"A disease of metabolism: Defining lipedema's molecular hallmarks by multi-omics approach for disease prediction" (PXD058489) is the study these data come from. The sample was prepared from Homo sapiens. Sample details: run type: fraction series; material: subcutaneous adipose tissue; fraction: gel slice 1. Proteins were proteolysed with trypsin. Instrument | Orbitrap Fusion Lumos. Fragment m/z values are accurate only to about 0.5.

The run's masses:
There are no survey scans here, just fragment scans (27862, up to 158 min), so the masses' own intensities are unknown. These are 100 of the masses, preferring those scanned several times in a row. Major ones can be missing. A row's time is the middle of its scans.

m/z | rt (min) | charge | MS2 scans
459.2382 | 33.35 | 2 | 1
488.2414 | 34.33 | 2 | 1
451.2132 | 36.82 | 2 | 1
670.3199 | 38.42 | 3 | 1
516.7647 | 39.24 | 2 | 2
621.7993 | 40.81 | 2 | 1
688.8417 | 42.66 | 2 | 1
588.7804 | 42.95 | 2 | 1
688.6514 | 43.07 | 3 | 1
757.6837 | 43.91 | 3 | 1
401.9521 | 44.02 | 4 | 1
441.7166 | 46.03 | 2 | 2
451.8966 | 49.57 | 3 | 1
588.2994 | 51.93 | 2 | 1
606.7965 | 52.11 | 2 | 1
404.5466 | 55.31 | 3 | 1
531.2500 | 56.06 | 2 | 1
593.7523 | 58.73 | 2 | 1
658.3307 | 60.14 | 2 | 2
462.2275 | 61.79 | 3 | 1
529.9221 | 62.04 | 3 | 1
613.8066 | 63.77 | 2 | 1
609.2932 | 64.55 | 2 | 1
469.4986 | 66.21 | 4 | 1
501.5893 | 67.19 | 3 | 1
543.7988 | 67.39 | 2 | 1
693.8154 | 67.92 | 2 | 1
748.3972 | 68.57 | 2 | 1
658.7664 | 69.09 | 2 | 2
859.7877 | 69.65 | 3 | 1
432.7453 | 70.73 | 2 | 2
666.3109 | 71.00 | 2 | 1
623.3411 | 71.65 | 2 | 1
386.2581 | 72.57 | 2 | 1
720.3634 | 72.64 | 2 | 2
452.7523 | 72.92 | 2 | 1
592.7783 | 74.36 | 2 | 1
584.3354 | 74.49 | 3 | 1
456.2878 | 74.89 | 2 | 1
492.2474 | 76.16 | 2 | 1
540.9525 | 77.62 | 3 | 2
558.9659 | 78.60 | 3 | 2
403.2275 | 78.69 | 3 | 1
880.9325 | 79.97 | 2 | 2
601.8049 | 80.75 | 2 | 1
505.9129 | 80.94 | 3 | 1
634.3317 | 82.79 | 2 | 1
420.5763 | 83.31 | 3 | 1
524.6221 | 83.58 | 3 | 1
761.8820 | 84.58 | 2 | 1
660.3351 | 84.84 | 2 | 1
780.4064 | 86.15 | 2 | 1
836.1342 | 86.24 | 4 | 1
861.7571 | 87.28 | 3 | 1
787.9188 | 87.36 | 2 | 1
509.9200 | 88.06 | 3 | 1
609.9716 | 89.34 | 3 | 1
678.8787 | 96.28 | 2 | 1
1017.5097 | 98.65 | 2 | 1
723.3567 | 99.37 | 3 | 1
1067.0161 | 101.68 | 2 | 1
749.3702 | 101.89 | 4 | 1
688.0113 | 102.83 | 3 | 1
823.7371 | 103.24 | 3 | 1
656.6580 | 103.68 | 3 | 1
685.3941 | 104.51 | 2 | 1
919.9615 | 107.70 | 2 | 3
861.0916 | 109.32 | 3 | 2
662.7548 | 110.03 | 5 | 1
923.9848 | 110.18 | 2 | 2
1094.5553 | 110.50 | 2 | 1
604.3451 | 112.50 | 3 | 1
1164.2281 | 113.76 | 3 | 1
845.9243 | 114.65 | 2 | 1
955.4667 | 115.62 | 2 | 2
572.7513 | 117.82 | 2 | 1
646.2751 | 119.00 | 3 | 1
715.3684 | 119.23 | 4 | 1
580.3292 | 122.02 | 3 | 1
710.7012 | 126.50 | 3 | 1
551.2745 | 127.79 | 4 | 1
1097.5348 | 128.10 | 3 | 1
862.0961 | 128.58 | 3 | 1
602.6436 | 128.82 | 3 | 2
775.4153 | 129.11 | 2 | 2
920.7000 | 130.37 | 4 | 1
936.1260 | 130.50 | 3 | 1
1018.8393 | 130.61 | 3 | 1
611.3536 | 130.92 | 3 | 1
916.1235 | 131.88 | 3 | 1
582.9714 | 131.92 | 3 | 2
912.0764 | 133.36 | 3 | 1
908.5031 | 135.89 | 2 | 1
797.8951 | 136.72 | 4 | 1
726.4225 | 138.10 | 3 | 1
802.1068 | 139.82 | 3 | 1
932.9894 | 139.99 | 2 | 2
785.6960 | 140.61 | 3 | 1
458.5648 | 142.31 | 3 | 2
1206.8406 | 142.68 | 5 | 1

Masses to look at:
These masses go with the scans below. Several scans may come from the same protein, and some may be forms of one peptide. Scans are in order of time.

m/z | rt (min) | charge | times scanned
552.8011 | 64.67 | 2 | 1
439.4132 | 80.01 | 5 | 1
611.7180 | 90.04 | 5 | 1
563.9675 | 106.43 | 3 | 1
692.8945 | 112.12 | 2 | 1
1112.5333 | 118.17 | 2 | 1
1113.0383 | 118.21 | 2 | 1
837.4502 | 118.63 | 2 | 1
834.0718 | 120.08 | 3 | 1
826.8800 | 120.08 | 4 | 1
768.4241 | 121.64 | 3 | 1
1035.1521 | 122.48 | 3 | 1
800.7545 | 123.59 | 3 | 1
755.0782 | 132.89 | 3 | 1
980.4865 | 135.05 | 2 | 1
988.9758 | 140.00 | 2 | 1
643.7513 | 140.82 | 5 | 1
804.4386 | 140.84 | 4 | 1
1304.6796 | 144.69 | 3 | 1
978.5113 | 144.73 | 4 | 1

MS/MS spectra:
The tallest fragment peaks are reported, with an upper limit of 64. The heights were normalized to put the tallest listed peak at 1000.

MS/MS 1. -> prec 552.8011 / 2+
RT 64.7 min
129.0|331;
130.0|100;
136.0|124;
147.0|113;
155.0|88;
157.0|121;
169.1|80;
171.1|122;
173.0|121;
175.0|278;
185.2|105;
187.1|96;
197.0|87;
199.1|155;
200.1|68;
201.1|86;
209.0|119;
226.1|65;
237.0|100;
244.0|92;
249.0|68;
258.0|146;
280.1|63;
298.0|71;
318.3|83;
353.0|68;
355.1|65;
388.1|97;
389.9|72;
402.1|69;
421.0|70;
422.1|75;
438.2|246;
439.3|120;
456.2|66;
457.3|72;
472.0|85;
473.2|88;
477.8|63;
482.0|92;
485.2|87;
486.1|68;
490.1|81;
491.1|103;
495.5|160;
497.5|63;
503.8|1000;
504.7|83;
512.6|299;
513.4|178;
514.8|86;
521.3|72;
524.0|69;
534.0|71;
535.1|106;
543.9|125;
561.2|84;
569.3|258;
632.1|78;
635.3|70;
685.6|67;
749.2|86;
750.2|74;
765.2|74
Proposed peptide: M(+15.99)SRLGALGGAR
Reliability: high, 98%
Labelled peaks:
503.8 → b4
175.0 → y1
237.0 → y5^2
504.7 → b4 M+1
632.1 → b6

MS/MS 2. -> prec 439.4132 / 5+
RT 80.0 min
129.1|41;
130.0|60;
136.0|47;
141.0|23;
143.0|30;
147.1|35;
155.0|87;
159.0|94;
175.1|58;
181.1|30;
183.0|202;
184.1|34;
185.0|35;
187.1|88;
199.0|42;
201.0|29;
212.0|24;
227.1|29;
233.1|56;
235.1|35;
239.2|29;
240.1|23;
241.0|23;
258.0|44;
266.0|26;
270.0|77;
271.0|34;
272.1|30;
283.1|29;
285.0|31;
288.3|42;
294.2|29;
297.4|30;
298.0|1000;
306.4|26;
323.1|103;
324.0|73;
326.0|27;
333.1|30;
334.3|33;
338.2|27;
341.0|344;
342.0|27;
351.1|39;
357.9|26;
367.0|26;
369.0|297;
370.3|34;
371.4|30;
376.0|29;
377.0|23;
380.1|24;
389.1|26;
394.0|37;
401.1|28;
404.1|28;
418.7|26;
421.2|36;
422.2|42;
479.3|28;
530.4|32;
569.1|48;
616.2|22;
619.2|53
Proposed peptide: HM(+15.99)FHVAWVDPEDPHKGFK
Reliability: fairly high, 90%
Labelled peaks:
159.0 → imm. W
351.1 → y3
147.1 → y1
294.2 → y2

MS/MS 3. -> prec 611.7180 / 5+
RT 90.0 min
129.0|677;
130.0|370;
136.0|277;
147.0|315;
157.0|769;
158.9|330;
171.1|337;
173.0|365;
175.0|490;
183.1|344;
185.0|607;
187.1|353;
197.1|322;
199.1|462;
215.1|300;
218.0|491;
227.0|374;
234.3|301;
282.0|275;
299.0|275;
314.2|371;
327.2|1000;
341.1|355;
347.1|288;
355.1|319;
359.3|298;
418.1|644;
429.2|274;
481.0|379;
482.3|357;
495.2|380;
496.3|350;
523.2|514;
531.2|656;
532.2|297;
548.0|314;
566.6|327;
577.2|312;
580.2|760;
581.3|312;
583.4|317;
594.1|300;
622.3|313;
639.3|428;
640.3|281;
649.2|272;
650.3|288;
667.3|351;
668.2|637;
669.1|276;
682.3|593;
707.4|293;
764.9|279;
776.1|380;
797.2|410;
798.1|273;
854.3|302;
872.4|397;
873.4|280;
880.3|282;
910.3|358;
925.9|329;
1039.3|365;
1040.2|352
Proposed peptide: RGLPVGSPPESIISPHHTSEDSELIAEAK via the M+1 peak
Reliability: fairly high, 90%
Labelled peaks:
327.2 → b3
580.2 → b6
129.0 → a1 or y1-18
531.2 → y5
418.1 → y4
523.2 → b5
218.0 → y2
667.3 → b7
147.0 → y1
581.3 → b6 M+1
532.2 → y5 M+1
347.1 → y3
650.3 → b7-17
299.0 → a3
649.2 → b7-18

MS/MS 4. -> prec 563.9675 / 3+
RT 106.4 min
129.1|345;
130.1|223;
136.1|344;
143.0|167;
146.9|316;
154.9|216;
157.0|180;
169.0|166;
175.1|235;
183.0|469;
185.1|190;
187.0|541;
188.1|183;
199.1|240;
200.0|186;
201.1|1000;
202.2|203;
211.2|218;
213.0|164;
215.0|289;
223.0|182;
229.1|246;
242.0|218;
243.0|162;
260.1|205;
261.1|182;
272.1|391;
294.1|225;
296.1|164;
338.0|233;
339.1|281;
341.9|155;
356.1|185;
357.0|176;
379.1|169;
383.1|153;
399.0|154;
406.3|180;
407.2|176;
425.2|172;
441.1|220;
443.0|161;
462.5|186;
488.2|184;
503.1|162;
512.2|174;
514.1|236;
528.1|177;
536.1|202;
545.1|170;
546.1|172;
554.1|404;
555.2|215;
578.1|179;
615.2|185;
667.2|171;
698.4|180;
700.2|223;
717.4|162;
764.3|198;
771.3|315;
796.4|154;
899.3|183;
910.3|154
Proposed peptide: QVQSEIPGSPIFLM(+15.99)K
Reliability: high, 99%
Labelled peaks:
554.1 → y4
129.1 → y1-18
146.9 → y1
338.0 → b3-18
294.1 → y2
764.3 → y6
356.1 → b3
512.2 → b10^2
667.2 → y5 or b6-18
503.1 → y9^2 or b10-18^2
443.0 → b4

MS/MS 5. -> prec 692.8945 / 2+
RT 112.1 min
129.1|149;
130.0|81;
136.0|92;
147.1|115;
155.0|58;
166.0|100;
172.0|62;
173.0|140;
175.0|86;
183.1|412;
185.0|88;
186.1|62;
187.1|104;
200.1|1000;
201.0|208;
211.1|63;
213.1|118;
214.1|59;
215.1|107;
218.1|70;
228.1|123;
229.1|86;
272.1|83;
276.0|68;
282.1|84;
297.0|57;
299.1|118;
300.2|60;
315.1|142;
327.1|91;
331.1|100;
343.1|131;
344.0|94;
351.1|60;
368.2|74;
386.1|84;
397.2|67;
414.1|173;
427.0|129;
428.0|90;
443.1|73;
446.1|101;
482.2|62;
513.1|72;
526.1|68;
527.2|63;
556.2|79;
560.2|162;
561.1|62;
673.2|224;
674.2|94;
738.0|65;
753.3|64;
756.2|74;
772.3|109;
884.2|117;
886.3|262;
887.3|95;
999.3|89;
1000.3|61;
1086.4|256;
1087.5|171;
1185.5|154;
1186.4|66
Proposed peptide: AQVSLNVLNDLAK
Reliability: high, 99%
Labelled peaks:
200.1 → b2
183.1 → b2-17
886.3 → y8
1086.4 → y10
673.2 → y6
1087.5 → y10 M+1
560.2 → y5
1185.5 → y11
129.1 → y1-18
299.1 → b3
147.1 → y1
772.3 → y7
446.1 → y4
331.1 → y3
887.3 → y8 M+1
674.2 → y6 M+1
999.3 → y9
282.1 → b3-17
386.1 → b4
368.2 → b4-18
218.1 → y2
1186.4 → y11 M+1
482.2 → b5-17
172.0 → a2
561.1 → y5 M+1
1000.3 → y9 M+1

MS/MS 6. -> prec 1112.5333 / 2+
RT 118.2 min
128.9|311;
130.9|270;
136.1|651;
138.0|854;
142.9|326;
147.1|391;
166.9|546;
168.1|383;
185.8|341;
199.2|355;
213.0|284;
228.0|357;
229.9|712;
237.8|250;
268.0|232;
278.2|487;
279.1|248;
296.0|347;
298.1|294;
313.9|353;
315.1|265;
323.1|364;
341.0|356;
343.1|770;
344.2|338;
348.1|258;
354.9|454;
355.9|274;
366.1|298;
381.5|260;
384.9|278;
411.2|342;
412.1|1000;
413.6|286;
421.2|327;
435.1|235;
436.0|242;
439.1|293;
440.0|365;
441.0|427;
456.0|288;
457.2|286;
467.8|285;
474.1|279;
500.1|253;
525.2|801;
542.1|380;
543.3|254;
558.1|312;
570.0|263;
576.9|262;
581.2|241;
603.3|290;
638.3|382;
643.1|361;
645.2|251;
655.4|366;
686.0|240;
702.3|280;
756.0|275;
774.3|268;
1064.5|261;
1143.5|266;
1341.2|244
Proposed peptide: LNDGGLLLSYNGNSYTTYMK
Reliability: high, 99%
Labelled peaks:
343.1 → b3
136.1 → imm. Y
278.2 → y2
441.0 → y3
147.1 → y1
542.1 → y4
440.0 → b5-17
643.1 → y5
228.0 → b2
128.9 → y1-18
439.1 → b5-18
1143.5 → b11-17
570.0 → b6
1064.5 → y9
1341.2 → y11

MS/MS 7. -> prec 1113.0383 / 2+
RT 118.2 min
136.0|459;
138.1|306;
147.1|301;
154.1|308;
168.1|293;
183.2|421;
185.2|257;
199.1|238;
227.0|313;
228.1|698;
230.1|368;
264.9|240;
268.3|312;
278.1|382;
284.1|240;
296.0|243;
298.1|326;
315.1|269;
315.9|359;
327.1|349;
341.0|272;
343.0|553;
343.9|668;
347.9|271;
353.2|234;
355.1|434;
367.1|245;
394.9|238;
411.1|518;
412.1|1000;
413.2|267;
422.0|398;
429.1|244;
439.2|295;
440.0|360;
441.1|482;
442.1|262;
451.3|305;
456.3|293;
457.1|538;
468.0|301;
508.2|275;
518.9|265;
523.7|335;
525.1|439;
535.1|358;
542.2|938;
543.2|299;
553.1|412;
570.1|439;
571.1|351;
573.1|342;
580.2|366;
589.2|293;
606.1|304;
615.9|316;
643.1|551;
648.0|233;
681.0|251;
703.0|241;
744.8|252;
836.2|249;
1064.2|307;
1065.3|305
Proposed peptide: LNDGGLLLSYNGNSYTTYMK via the M+1 peak
Reliability: high, 98%
Labelled peaks:
542.2 → y4
228.1 → b2
343.0 → b3
643.1 → y5
457.1 → b5
441.1 → y3
136.0 → imm. Y
570.1 → b6
553.1 → b6-17
278.1 → y2
440.0 → b5-17
147.1 → y1
543.2 → y4 M+1
439.2 → b5-18
315.1 → a3
429.1 → a5

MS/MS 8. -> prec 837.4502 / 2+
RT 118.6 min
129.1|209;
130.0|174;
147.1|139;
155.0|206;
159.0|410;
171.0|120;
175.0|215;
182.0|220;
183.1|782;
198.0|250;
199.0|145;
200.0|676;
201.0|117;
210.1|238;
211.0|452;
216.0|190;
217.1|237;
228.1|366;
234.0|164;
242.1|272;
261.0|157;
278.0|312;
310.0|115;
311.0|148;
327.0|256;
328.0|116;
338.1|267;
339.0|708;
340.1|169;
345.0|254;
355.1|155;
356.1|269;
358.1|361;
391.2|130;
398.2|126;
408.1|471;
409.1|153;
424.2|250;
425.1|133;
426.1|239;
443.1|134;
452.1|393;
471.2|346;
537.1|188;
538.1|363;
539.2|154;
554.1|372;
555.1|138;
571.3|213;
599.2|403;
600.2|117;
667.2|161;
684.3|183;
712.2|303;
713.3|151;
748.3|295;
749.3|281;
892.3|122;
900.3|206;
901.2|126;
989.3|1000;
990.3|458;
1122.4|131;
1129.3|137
Compared with scan 4, the neutral mass is about 15.99 Da lighter. The peaks in common include scan 4's b3, b4 and y1. Moved by the same mass: that scan's y2 to 278.0, y4 to 538.1, y6 to 748.3.
Proposed peptide: QVQSEIPGSPIFLMK
Reliability: high, 99%
Labelled peaks:
989.3 → y9
339.0 → b3-17
200.0 → a2
990.3 → y9 M+1
211.0 → b2-17
554.1 → b5-18
228.1 → b2
538.1 → y4
278.0 → y2
748.3 → y6
356.1 → b3
338.1 → b3-18
426.1 → b4-17
210.1 → b2-18
667.2 → b6-18
261.0 → y2-17
539.2 → y4 M+1
147.1 → y1
443.1 → b4
391.2 → y3
892.3 → y8

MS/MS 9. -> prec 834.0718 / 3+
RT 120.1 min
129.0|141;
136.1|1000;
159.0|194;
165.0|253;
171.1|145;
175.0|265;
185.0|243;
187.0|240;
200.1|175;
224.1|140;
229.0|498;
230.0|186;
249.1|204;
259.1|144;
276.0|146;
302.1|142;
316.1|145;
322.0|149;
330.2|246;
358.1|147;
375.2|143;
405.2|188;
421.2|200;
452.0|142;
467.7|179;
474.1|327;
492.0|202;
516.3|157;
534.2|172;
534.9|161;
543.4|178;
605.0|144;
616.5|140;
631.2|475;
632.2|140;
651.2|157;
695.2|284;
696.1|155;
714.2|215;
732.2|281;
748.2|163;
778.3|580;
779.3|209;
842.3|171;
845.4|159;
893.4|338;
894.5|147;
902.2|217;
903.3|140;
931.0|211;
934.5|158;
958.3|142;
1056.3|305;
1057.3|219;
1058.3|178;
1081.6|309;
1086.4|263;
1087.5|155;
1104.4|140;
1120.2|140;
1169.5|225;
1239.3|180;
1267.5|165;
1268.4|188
Proposed peptide: RFQAQTLGTTYIYDFPEM(+15.99)FR
Reliability: high, 99%
Labelled peaks:
136.1 → imm. Y
631.2 → b5
695.2 → y5
732.2 → b6
175.0 → y1
902.2 → b8
714.2 → b6-18
842.3 → y6
1267.5 → b11
845.4 → b7
696.1 → y5 M+1
322.0 → y2
276.0 → a2
316.1 → b5^2
129.0 → a1
1104.4 → b10
632.2 → b5 M+1

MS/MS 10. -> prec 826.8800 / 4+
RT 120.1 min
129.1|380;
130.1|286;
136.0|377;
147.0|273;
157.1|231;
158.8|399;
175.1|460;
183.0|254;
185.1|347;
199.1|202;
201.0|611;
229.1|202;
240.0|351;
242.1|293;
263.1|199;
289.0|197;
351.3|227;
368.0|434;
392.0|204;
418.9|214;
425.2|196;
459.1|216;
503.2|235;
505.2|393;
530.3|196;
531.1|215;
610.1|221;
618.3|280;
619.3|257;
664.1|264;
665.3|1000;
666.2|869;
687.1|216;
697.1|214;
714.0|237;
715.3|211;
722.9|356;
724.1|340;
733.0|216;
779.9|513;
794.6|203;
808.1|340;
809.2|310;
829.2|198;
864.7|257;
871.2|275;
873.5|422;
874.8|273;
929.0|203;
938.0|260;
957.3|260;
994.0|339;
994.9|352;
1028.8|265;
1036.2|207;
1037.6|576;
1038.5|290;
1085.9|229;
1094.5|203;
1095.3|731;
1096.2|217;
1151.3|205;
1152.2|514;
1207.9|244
Proposed peptide: QQQLEDM(+15.99)IIDSLQWDDHREETEELMR via the M+1 peak
Reliability: fairly high, 90%
Labelled peaks:
665.3 → y10^2
1095.3 → y17^2
1037.6 → y16^2
779.9 → b13^2
175.1 → y1
158.8 → imm. W
722.9 → y11^2
994.0 → y15^2
1207.9 → y19^2
157.1 → y1-18
1036.2 → y8
229.1 → a2
530.3 → y4-18

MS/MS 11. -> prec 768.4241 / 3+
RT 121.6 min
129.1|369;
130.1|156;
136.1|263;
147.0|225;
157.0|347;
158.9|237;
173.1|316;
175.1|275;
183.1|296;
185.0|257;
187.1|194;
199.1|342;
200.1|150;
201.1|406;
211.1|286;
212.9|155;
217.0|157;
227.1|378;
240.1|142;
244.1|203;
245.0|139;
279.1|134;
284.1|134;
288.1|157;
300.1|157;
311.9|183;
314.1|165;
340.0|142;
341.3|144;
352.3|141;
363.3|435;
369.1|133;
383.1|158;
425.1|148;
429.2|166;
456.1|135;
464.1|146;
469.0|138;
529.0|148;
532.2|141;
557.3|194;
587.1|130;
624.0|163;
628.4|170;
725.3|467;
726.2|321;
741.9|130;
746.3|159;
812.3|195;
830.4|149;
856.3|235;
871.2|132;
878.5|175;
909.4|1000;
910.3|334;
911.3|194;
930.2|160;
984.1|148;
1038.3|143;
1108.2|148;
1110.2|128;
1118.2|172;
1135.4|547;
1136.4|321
Proposed peptide: (+43.01)-LSAEAEKVLALPEPSPAAPTLR
Reliability: low, 50%
Could also be: LSAEAEK(+43.01)VLALPEPSPAAPTLR (very low, 25%); anything else (very low, 25%)
The site of the modification is ambiguous.
Labelled peaks, assuming the first:
909.4 → y9
1135.4 → y11
725.3 → y7
363.3 → y7^2
129.1 → a1
157.0 → b1
910.3 → y9 M+1
1136.4 → y11 M+1
175.1 → y1
244.1 → b2
812.3 → y8
557.3 → y5
628.4 → y6
746.3 → b14^2
288.1 → y2
830.4 → y16^2
279.1 → y5^2
871.2 → b8

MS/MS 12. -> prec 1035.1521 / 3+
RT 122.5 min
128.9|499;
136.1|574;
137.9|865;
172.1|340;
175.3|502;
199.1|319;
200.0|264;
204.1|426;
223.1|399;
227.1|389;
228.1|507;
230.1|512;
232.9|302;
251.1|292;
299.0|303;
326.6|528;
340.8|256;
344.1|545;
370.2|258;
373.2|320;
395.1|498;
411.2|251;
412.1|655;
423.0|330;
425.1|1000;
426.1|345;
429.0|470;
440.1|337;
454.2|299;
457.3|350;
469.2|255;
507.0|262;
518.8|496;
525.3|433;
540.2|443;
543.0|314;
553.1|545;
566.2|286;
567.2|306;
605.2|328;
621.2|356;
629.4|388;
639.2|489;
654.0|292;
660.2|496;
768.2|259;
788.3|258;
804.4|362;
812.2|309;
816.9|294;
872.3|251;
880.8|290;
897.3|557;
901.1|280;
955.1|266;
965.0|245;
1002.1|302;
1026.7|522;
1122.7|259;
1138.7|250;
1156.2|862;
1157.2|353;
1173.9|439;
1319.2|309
Proposed peptide: LNDGGLLLSYNGNSYTTYMKEEVDSYR via the M+1 peak
Reliability: fairly high, 90%
Labelled peaks:
425.1 → y3
1156.2 → y9
136.1 → imm. Y
897.3 → y7
228.1 → b2
639.2 → y5
540.2 → y4
629.4 → y15^3
1157.2 → y9 M+1
457.3 → b5
426.1 → y3 M+1
768.2 → y6
965.0 → b18-18^2

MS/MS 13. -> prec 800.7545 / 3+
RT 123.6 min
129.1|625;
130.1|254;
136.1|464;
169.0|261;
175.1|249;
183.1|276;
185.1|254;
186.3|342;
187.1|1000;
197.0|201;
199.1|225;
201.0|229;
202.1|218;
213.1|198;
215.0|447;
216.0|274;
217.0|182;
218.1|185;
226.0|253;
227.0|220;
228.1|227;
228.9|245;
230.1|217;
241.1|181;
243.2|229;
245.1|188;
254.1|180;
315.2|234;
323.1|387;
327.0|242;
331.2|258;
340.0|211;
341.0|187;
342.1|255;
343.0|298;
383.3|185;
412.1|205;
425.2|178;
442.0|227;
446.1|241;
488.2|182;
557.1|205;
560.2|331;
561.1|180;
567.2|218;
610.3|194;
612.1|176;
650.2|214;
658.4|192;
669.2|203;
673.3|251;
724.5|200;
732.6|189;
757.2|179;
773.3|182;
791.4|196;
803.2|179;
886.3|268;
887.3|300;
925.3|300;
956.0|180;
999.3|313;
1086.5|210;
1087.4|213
Proposed peptide: DVLNDSENKAQVSLNVLNDLAK via the M+1 peak
Reliability: high, 99%
Labelled peaks:
187.1 → a2
129.1 → y1-18
215.0 → b2
560.2 → y5
999.3 → y9
887.3 → b8
886.3 → y8
331.2 → y3
673.3 → y6
446.1 → y4
201.0 → y2-17
1086.5 → y10
557.1 → b5
197.0 → b2-18
218.1 → y2
773.3 → b7
757.2 → b14^2 or y14^2

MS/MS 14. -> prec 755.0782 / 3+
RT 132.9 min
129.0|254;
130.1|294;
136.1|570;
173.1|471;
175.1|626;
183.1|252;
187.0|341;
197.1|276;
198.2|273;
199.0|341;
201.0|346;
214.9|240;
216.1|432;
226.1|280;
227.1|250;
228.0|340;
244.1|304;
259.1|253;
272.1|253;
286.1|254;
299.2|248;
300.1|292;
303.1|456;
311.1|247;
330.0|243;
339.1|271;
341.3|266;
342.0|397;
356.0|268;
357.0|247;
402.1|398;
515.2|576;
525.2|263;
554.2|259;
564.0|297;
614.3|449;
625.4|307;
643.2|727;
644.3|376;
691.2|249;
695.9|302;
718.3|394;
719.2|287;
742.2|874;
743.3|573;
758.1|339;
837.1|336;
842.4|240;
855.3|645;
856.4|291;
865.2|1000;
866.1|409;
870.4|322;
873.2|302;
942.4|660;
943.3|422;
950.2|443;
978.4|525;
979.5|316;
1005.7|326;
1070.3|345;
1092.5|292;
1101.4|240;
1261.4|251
Proposed peptide: ADREVFFINTQSIVQLVQR
Reliability: high, 99%
Labelled peaks:
865.2 → b7
742.2 → y6
643.2 → y5
942.4 → y8
855.3 → y7
175.1 → y1
515.2 → y4
978.4 → b8
303.1 → y2
943.3 → y8 M+1
866.1 → b7 M+1
402.1 → y3
718.3 → b6
644.3 → y5 M+1
1070.3 → y9
187.0 → b2
979.5 → b8 M+1
1092.5 → b9
856.4 → y7 M+1
554.2 → b5-17
286.1 → b5^2 or y2-17

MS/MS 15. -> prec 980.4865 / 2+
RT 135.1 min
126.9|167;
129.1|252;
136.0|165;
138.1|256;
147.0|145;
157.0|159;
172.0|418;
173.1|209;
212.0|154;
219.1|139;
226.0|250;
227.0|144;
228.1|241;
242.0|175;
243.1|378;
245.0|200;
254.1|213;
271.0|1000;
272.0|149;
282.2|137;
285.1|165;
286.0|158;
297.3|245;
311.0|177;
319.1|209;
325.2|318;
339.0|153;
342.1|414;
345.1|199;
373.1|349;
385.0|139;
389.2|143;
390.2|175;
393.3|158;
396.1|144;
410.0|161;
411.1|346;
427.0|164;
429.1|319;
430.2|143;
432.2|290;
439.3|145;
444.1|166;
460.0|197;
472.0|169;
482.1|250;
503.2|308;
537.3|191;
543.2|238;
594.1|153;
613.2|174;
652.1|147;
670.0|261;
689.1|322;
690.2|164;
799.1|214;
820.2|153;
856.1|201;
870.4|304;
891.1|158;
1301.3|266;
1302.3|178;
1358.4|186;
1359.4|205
Proposed peptide: NGVAFLGPPSEAMWALGDK
Reliability: high, 99%
Labelled peaks:
271.0 → b3
172.0 → b2
342.1 → b4
243.1 → a3
689.1 → y6
503.2 → y5
432.2 → y4
129.1 → y1-18
254.1 → b3-17
319.1 → y3
245.0 → y2-17
1358.4 → y13
690.2 → y6 M+1
820.2 → y7
147.0 → y1

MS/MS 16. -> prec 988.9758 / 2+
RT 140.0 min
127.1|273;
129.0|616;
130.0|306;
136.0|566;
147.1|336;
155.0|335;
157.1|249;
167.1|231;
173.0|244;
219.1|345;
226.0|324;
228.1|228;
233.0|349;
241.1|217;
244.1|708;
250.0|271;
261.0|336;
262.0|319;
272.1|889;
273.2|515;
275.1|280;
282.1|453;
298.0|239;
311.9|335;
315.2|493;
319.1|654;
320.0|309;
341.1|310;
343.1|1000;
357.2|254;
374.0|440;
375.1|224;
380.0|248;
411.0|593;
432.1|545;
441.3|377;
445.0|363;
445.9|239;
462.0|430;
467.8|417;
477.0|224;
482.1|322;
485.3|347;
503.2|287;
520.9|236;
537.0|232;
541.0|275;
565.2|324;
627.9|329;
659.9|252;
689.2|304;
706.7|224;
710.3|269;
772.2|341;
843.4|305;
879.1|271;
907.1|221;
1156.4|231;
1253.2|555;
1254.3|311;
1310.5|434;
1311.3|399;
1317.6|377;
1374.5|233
Compared with scan 15, the neutral mass is about 16.98 Da heavier. Shared peaks include scan 15's y1, y3, y4 and y5.
Proposed peptide: N(+0.98)GVAFLGPPSEAM(+15.99)WALGDK
Reliability: fairly high, 95%
Labelled peaks:
343.1 → b4
272.1 → b3
244.1 → a3
319.1 → y3
129.0 → y1-18
432.1 → y4
1317.6 → y12
147.1 → y1
155.0 → b2-18
503.2 → y5
173.0 → b2
1374.5 → y13

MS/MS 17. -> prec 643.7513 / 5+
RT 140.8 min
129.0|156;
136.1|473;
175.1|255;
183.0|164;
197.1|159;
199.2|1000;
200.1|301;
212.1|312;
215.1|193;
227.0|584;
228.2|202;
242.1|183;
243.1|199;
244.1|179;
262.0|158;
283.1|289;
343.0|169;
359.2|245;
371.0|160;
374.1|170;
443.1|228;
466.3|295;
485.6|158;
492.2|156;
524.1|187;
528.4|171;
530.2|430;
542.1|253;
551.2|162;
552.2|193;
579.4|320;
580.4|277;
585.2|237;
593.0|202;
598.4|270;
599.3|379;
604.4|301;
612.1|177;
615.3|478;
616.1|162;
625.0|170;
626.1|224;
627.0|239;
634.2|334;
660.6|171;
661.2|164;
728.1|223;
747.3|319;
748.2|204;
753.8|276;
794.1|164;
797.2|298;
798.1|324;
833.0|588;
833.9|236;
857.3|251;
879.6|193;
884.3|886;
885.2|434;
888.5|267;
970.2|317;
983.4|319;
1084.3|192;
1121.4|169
Proposed peptide: LLLEDQVKQEILQASGELSHVHIQSMLR
Reliability: fairly high, 90%
Labelled peaks:
199.2 → a2
884.3 → y7
833.0 → y15^2
227.0 → b2
885.2 → y7 M+1
634.2 → y5
747.3 → y6
983.4 → y8
604.4 → y10^2
797.2 → y14^2
175.1 → y1
374.1 → y6^2
492.2 → y8^2

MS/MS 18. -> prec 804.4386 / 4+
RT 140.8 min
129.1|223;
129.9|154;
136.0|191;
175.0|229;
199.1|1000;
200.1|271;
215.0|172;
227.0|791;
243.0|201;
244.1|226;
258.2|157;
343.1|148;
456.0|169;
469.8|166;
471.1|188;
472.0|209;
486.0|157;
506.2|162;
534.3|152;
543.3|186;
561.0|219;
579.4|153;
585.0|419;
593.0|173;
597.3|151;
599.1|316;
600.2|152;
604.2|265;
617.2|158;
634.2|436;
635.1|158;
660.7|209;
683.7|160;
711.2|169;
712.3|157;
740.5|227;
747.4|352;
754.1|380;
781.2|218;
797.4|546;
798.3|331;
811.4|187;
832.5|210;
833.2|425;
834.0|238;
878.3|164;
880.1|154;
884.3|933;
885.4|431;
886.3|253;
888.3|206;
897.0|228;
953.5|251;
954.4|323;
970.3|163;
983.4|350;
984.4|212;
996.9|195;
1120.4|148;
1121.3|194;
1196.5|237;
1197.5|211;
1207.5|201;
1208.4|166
Same neutral mass as scan 17, at another charge and at about the same time. Recurring here: that scan's y1, y5, y6, y7, y8, y10^2, y14^2 and y15^2.
Proposed peptide: LLLEDQVKQEILQASGELSHVHIQSMLR
Reliability: high, 99%
Labelled peaks:
199.1 → a2
884.3 → y7
227.0 → b2
797.4 → y14^2
634.2 → y5
885.4 → y7 M+1
833.2 → y15^2
754.1 → y13^2
747.4 → y6
983.4 → y8
599.1 → b10^2
604.2 → y10^2
953.5 → y17^2
1196.5 → b10
175.0 → y1
897.0 → y16^2
984.4 → y8 M+1
1197.5 → b10 M+1
660.7 → y11^2
1207.5 → y10
996.9 → y26^3
811.4 → b7 or b14^2
1208.4 → y10 M+1
506.2 → y4
635.1 → y5 M+1
617.2 → y5-17
534.3 → b9^2
1120.4 → y9

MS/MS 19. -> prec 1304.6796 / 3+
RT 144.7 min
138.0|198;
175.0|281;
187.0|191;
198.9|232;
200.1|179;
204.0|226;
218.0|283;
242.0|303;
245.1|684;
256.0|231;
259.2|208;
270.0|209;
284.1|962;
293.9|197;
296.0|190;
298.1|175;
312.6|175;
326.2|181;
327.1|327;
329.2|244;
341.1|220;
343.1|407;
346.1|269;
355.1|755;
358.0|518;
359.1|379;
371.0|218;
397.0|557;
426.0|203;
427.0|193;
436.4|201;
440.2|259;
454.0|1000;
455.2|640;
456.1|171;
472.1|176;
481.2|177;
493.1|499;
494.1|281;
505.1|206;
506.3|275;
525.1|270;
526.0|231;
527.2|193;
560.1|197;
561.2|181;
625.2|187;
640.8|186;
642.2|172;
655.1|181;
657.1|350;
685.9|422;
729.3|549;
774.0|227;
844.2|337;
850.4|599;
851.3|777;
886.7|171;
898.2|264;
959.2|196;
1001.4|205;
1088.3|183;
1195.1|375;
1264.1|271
Proposed peptide: IASTVVAQTLQVPTLPWSGSGLTVEWTEDDLQQGKR via the M+1 peak
Reliability: fairly high, 90%
Labelled peaks:
355.1 → b4-18
729.3 → y6
1195.1 → y21^2
844.2 → y7
175.0 → y1
959.2 → y8
1088.3 → y9
472.1 → b5
642.2 → b7

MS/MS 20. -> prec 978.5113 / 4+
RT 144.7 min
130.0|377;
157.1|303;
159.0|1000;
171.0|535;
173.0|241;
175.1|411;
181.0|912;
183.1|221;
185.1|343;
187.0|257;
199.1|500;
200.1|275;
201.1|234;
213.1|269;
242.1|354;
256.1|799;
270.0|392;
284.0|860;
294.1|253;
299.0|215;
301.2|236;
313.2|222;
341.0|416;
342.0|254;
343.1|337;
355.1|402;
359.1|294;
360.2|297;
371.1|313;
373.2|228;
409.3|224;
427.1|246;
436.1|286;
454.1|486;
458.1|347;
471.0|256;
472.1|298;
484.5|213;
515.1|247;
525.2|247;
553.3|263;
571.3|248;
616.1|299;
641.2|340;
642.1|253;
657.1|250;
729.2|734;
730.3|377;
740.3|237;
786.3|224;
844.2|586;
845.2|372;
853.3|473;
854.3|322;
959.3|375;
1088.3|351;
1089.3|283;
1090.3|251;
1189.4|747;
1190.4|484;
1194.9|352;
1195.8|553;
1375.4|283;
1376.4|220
Proposed peptide: IASTVVAQTLQVPTLPWSGSGLTVEWTEDDLQQGKR
Reliability: fairly high, 90%
Labelled peaks:
159.0 → imm. W
1189.4 → y10
729.2 → y6
844.2 → y7
454.1 → b5-18
1190.4 → y10 M+1
175.1 → y1
730.3 → y6 M+1
959.3 → y8
845.2 → y7 M+1
1194.9 → y21^2
1088.3 → y9
185.1 → b2
157.1 → a2
616.1 → y5
472.1 → b5
360.2 → y3
436.1 → b9^2
1089.3 → y9 M+1
1375.4 → y11
553.3 → b6-18
187.0 → b4^2
471.0 → y4-17 or y8-18^2
571.3 → b6
373.2 → b4
1376.4 → y11 M+1

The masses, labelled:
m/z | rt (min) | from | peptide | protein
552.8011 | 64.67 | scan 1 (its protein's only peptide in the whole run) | M(+15.99)SRLGALGGAR | RMDN3 (rests on one peptide)
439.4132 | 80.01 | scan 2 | HM(+15.99)FHVAWVDPEDPHKGFK | ACACB
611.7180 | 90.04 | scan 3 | RGLPVGSPPESIISPHHTSEDSELIAEAK via the M+1 peak | UTRN
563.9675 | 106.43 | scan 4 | QVQSEIPGSPIFLM(+15.99)K | ACACB
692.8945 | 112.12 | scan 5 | AQVSLNVLNDLAK | UTRN
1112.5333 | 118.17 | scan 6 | LNDGGLLLSYNGNSYTTYMK | ACACB
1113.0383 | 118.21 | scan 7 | LNDGGLLLSYNGNSYTTYMK via the M+1 peak | ACACB
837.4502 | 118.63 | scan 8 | QVQSEIPGSPIFLMK | ACACB
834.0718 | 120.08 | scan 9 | RFQAQTLGTTYIYDFPEM(+15.99)FR | ACACB
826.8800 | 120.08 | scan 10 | QQQLEDM(+15.99)IIDSLQWDDHREETEELMR via the M+1 peak | UTRN
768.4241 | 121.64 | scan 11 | (+43.01)-LSAEAEKVLALPEPSPAAPTLR (only a guess) | PLEC, if the peptide is right
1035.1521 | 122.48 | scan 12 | LNDGGLLLSYNGNSYTTYMKEEVDSYR via the M+1 peak | ACACB
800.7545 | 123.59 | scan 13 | DVLNDSENKAQVSLNVLNDLAK via the M+1 peak | UTRN
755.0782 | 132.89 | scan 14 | ADREVFFINTQSIVQLVQR | ACACB
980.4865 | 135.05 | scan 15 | NGVAFLGPPSEAMWALGDK | ACACB
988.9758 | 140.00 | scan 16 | N(+0.98)GVAFLGPPSEAM(+15.99)WALGDK | ACACB
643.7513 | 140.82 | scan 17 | LLLEDQVKQEILQASGELSHVHIQSMLR | ACACB
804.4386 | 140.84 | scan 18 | LLLEDQVKQEILQASGELSHVHIQSMLR | ACACB
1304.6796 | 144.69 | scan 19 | IASTVVAQTLQVPTLPWSGSGLTVEWTEDDLQQGKR via the M+1 peak | ACACB
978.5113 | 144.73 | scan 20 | IASTVVAQTLQVPTLPWSGSGLTVEWTEDDLQQGKR | ACACB

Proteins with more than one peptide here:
- Scans 2, 4, 6, 7, 8, 9, 12, 14, 15, 16, 17, 18, 19 and 20: 9 peptides of Acetyl-CoA carboxylase 2 (ACACB, O00763). These scans cover residues 367-421, 479-493, 852-878, 1099-1117, 1706-1725, 1843-1860 and 2333-2360 of its 2458 residues.
- Scans 3, 5, 10 and 13: 4 peptides of Utrophin (UTRN, P46939). These scans cover residues 921-942, 2328-2353 and 3291-3319 of its 3433 residues.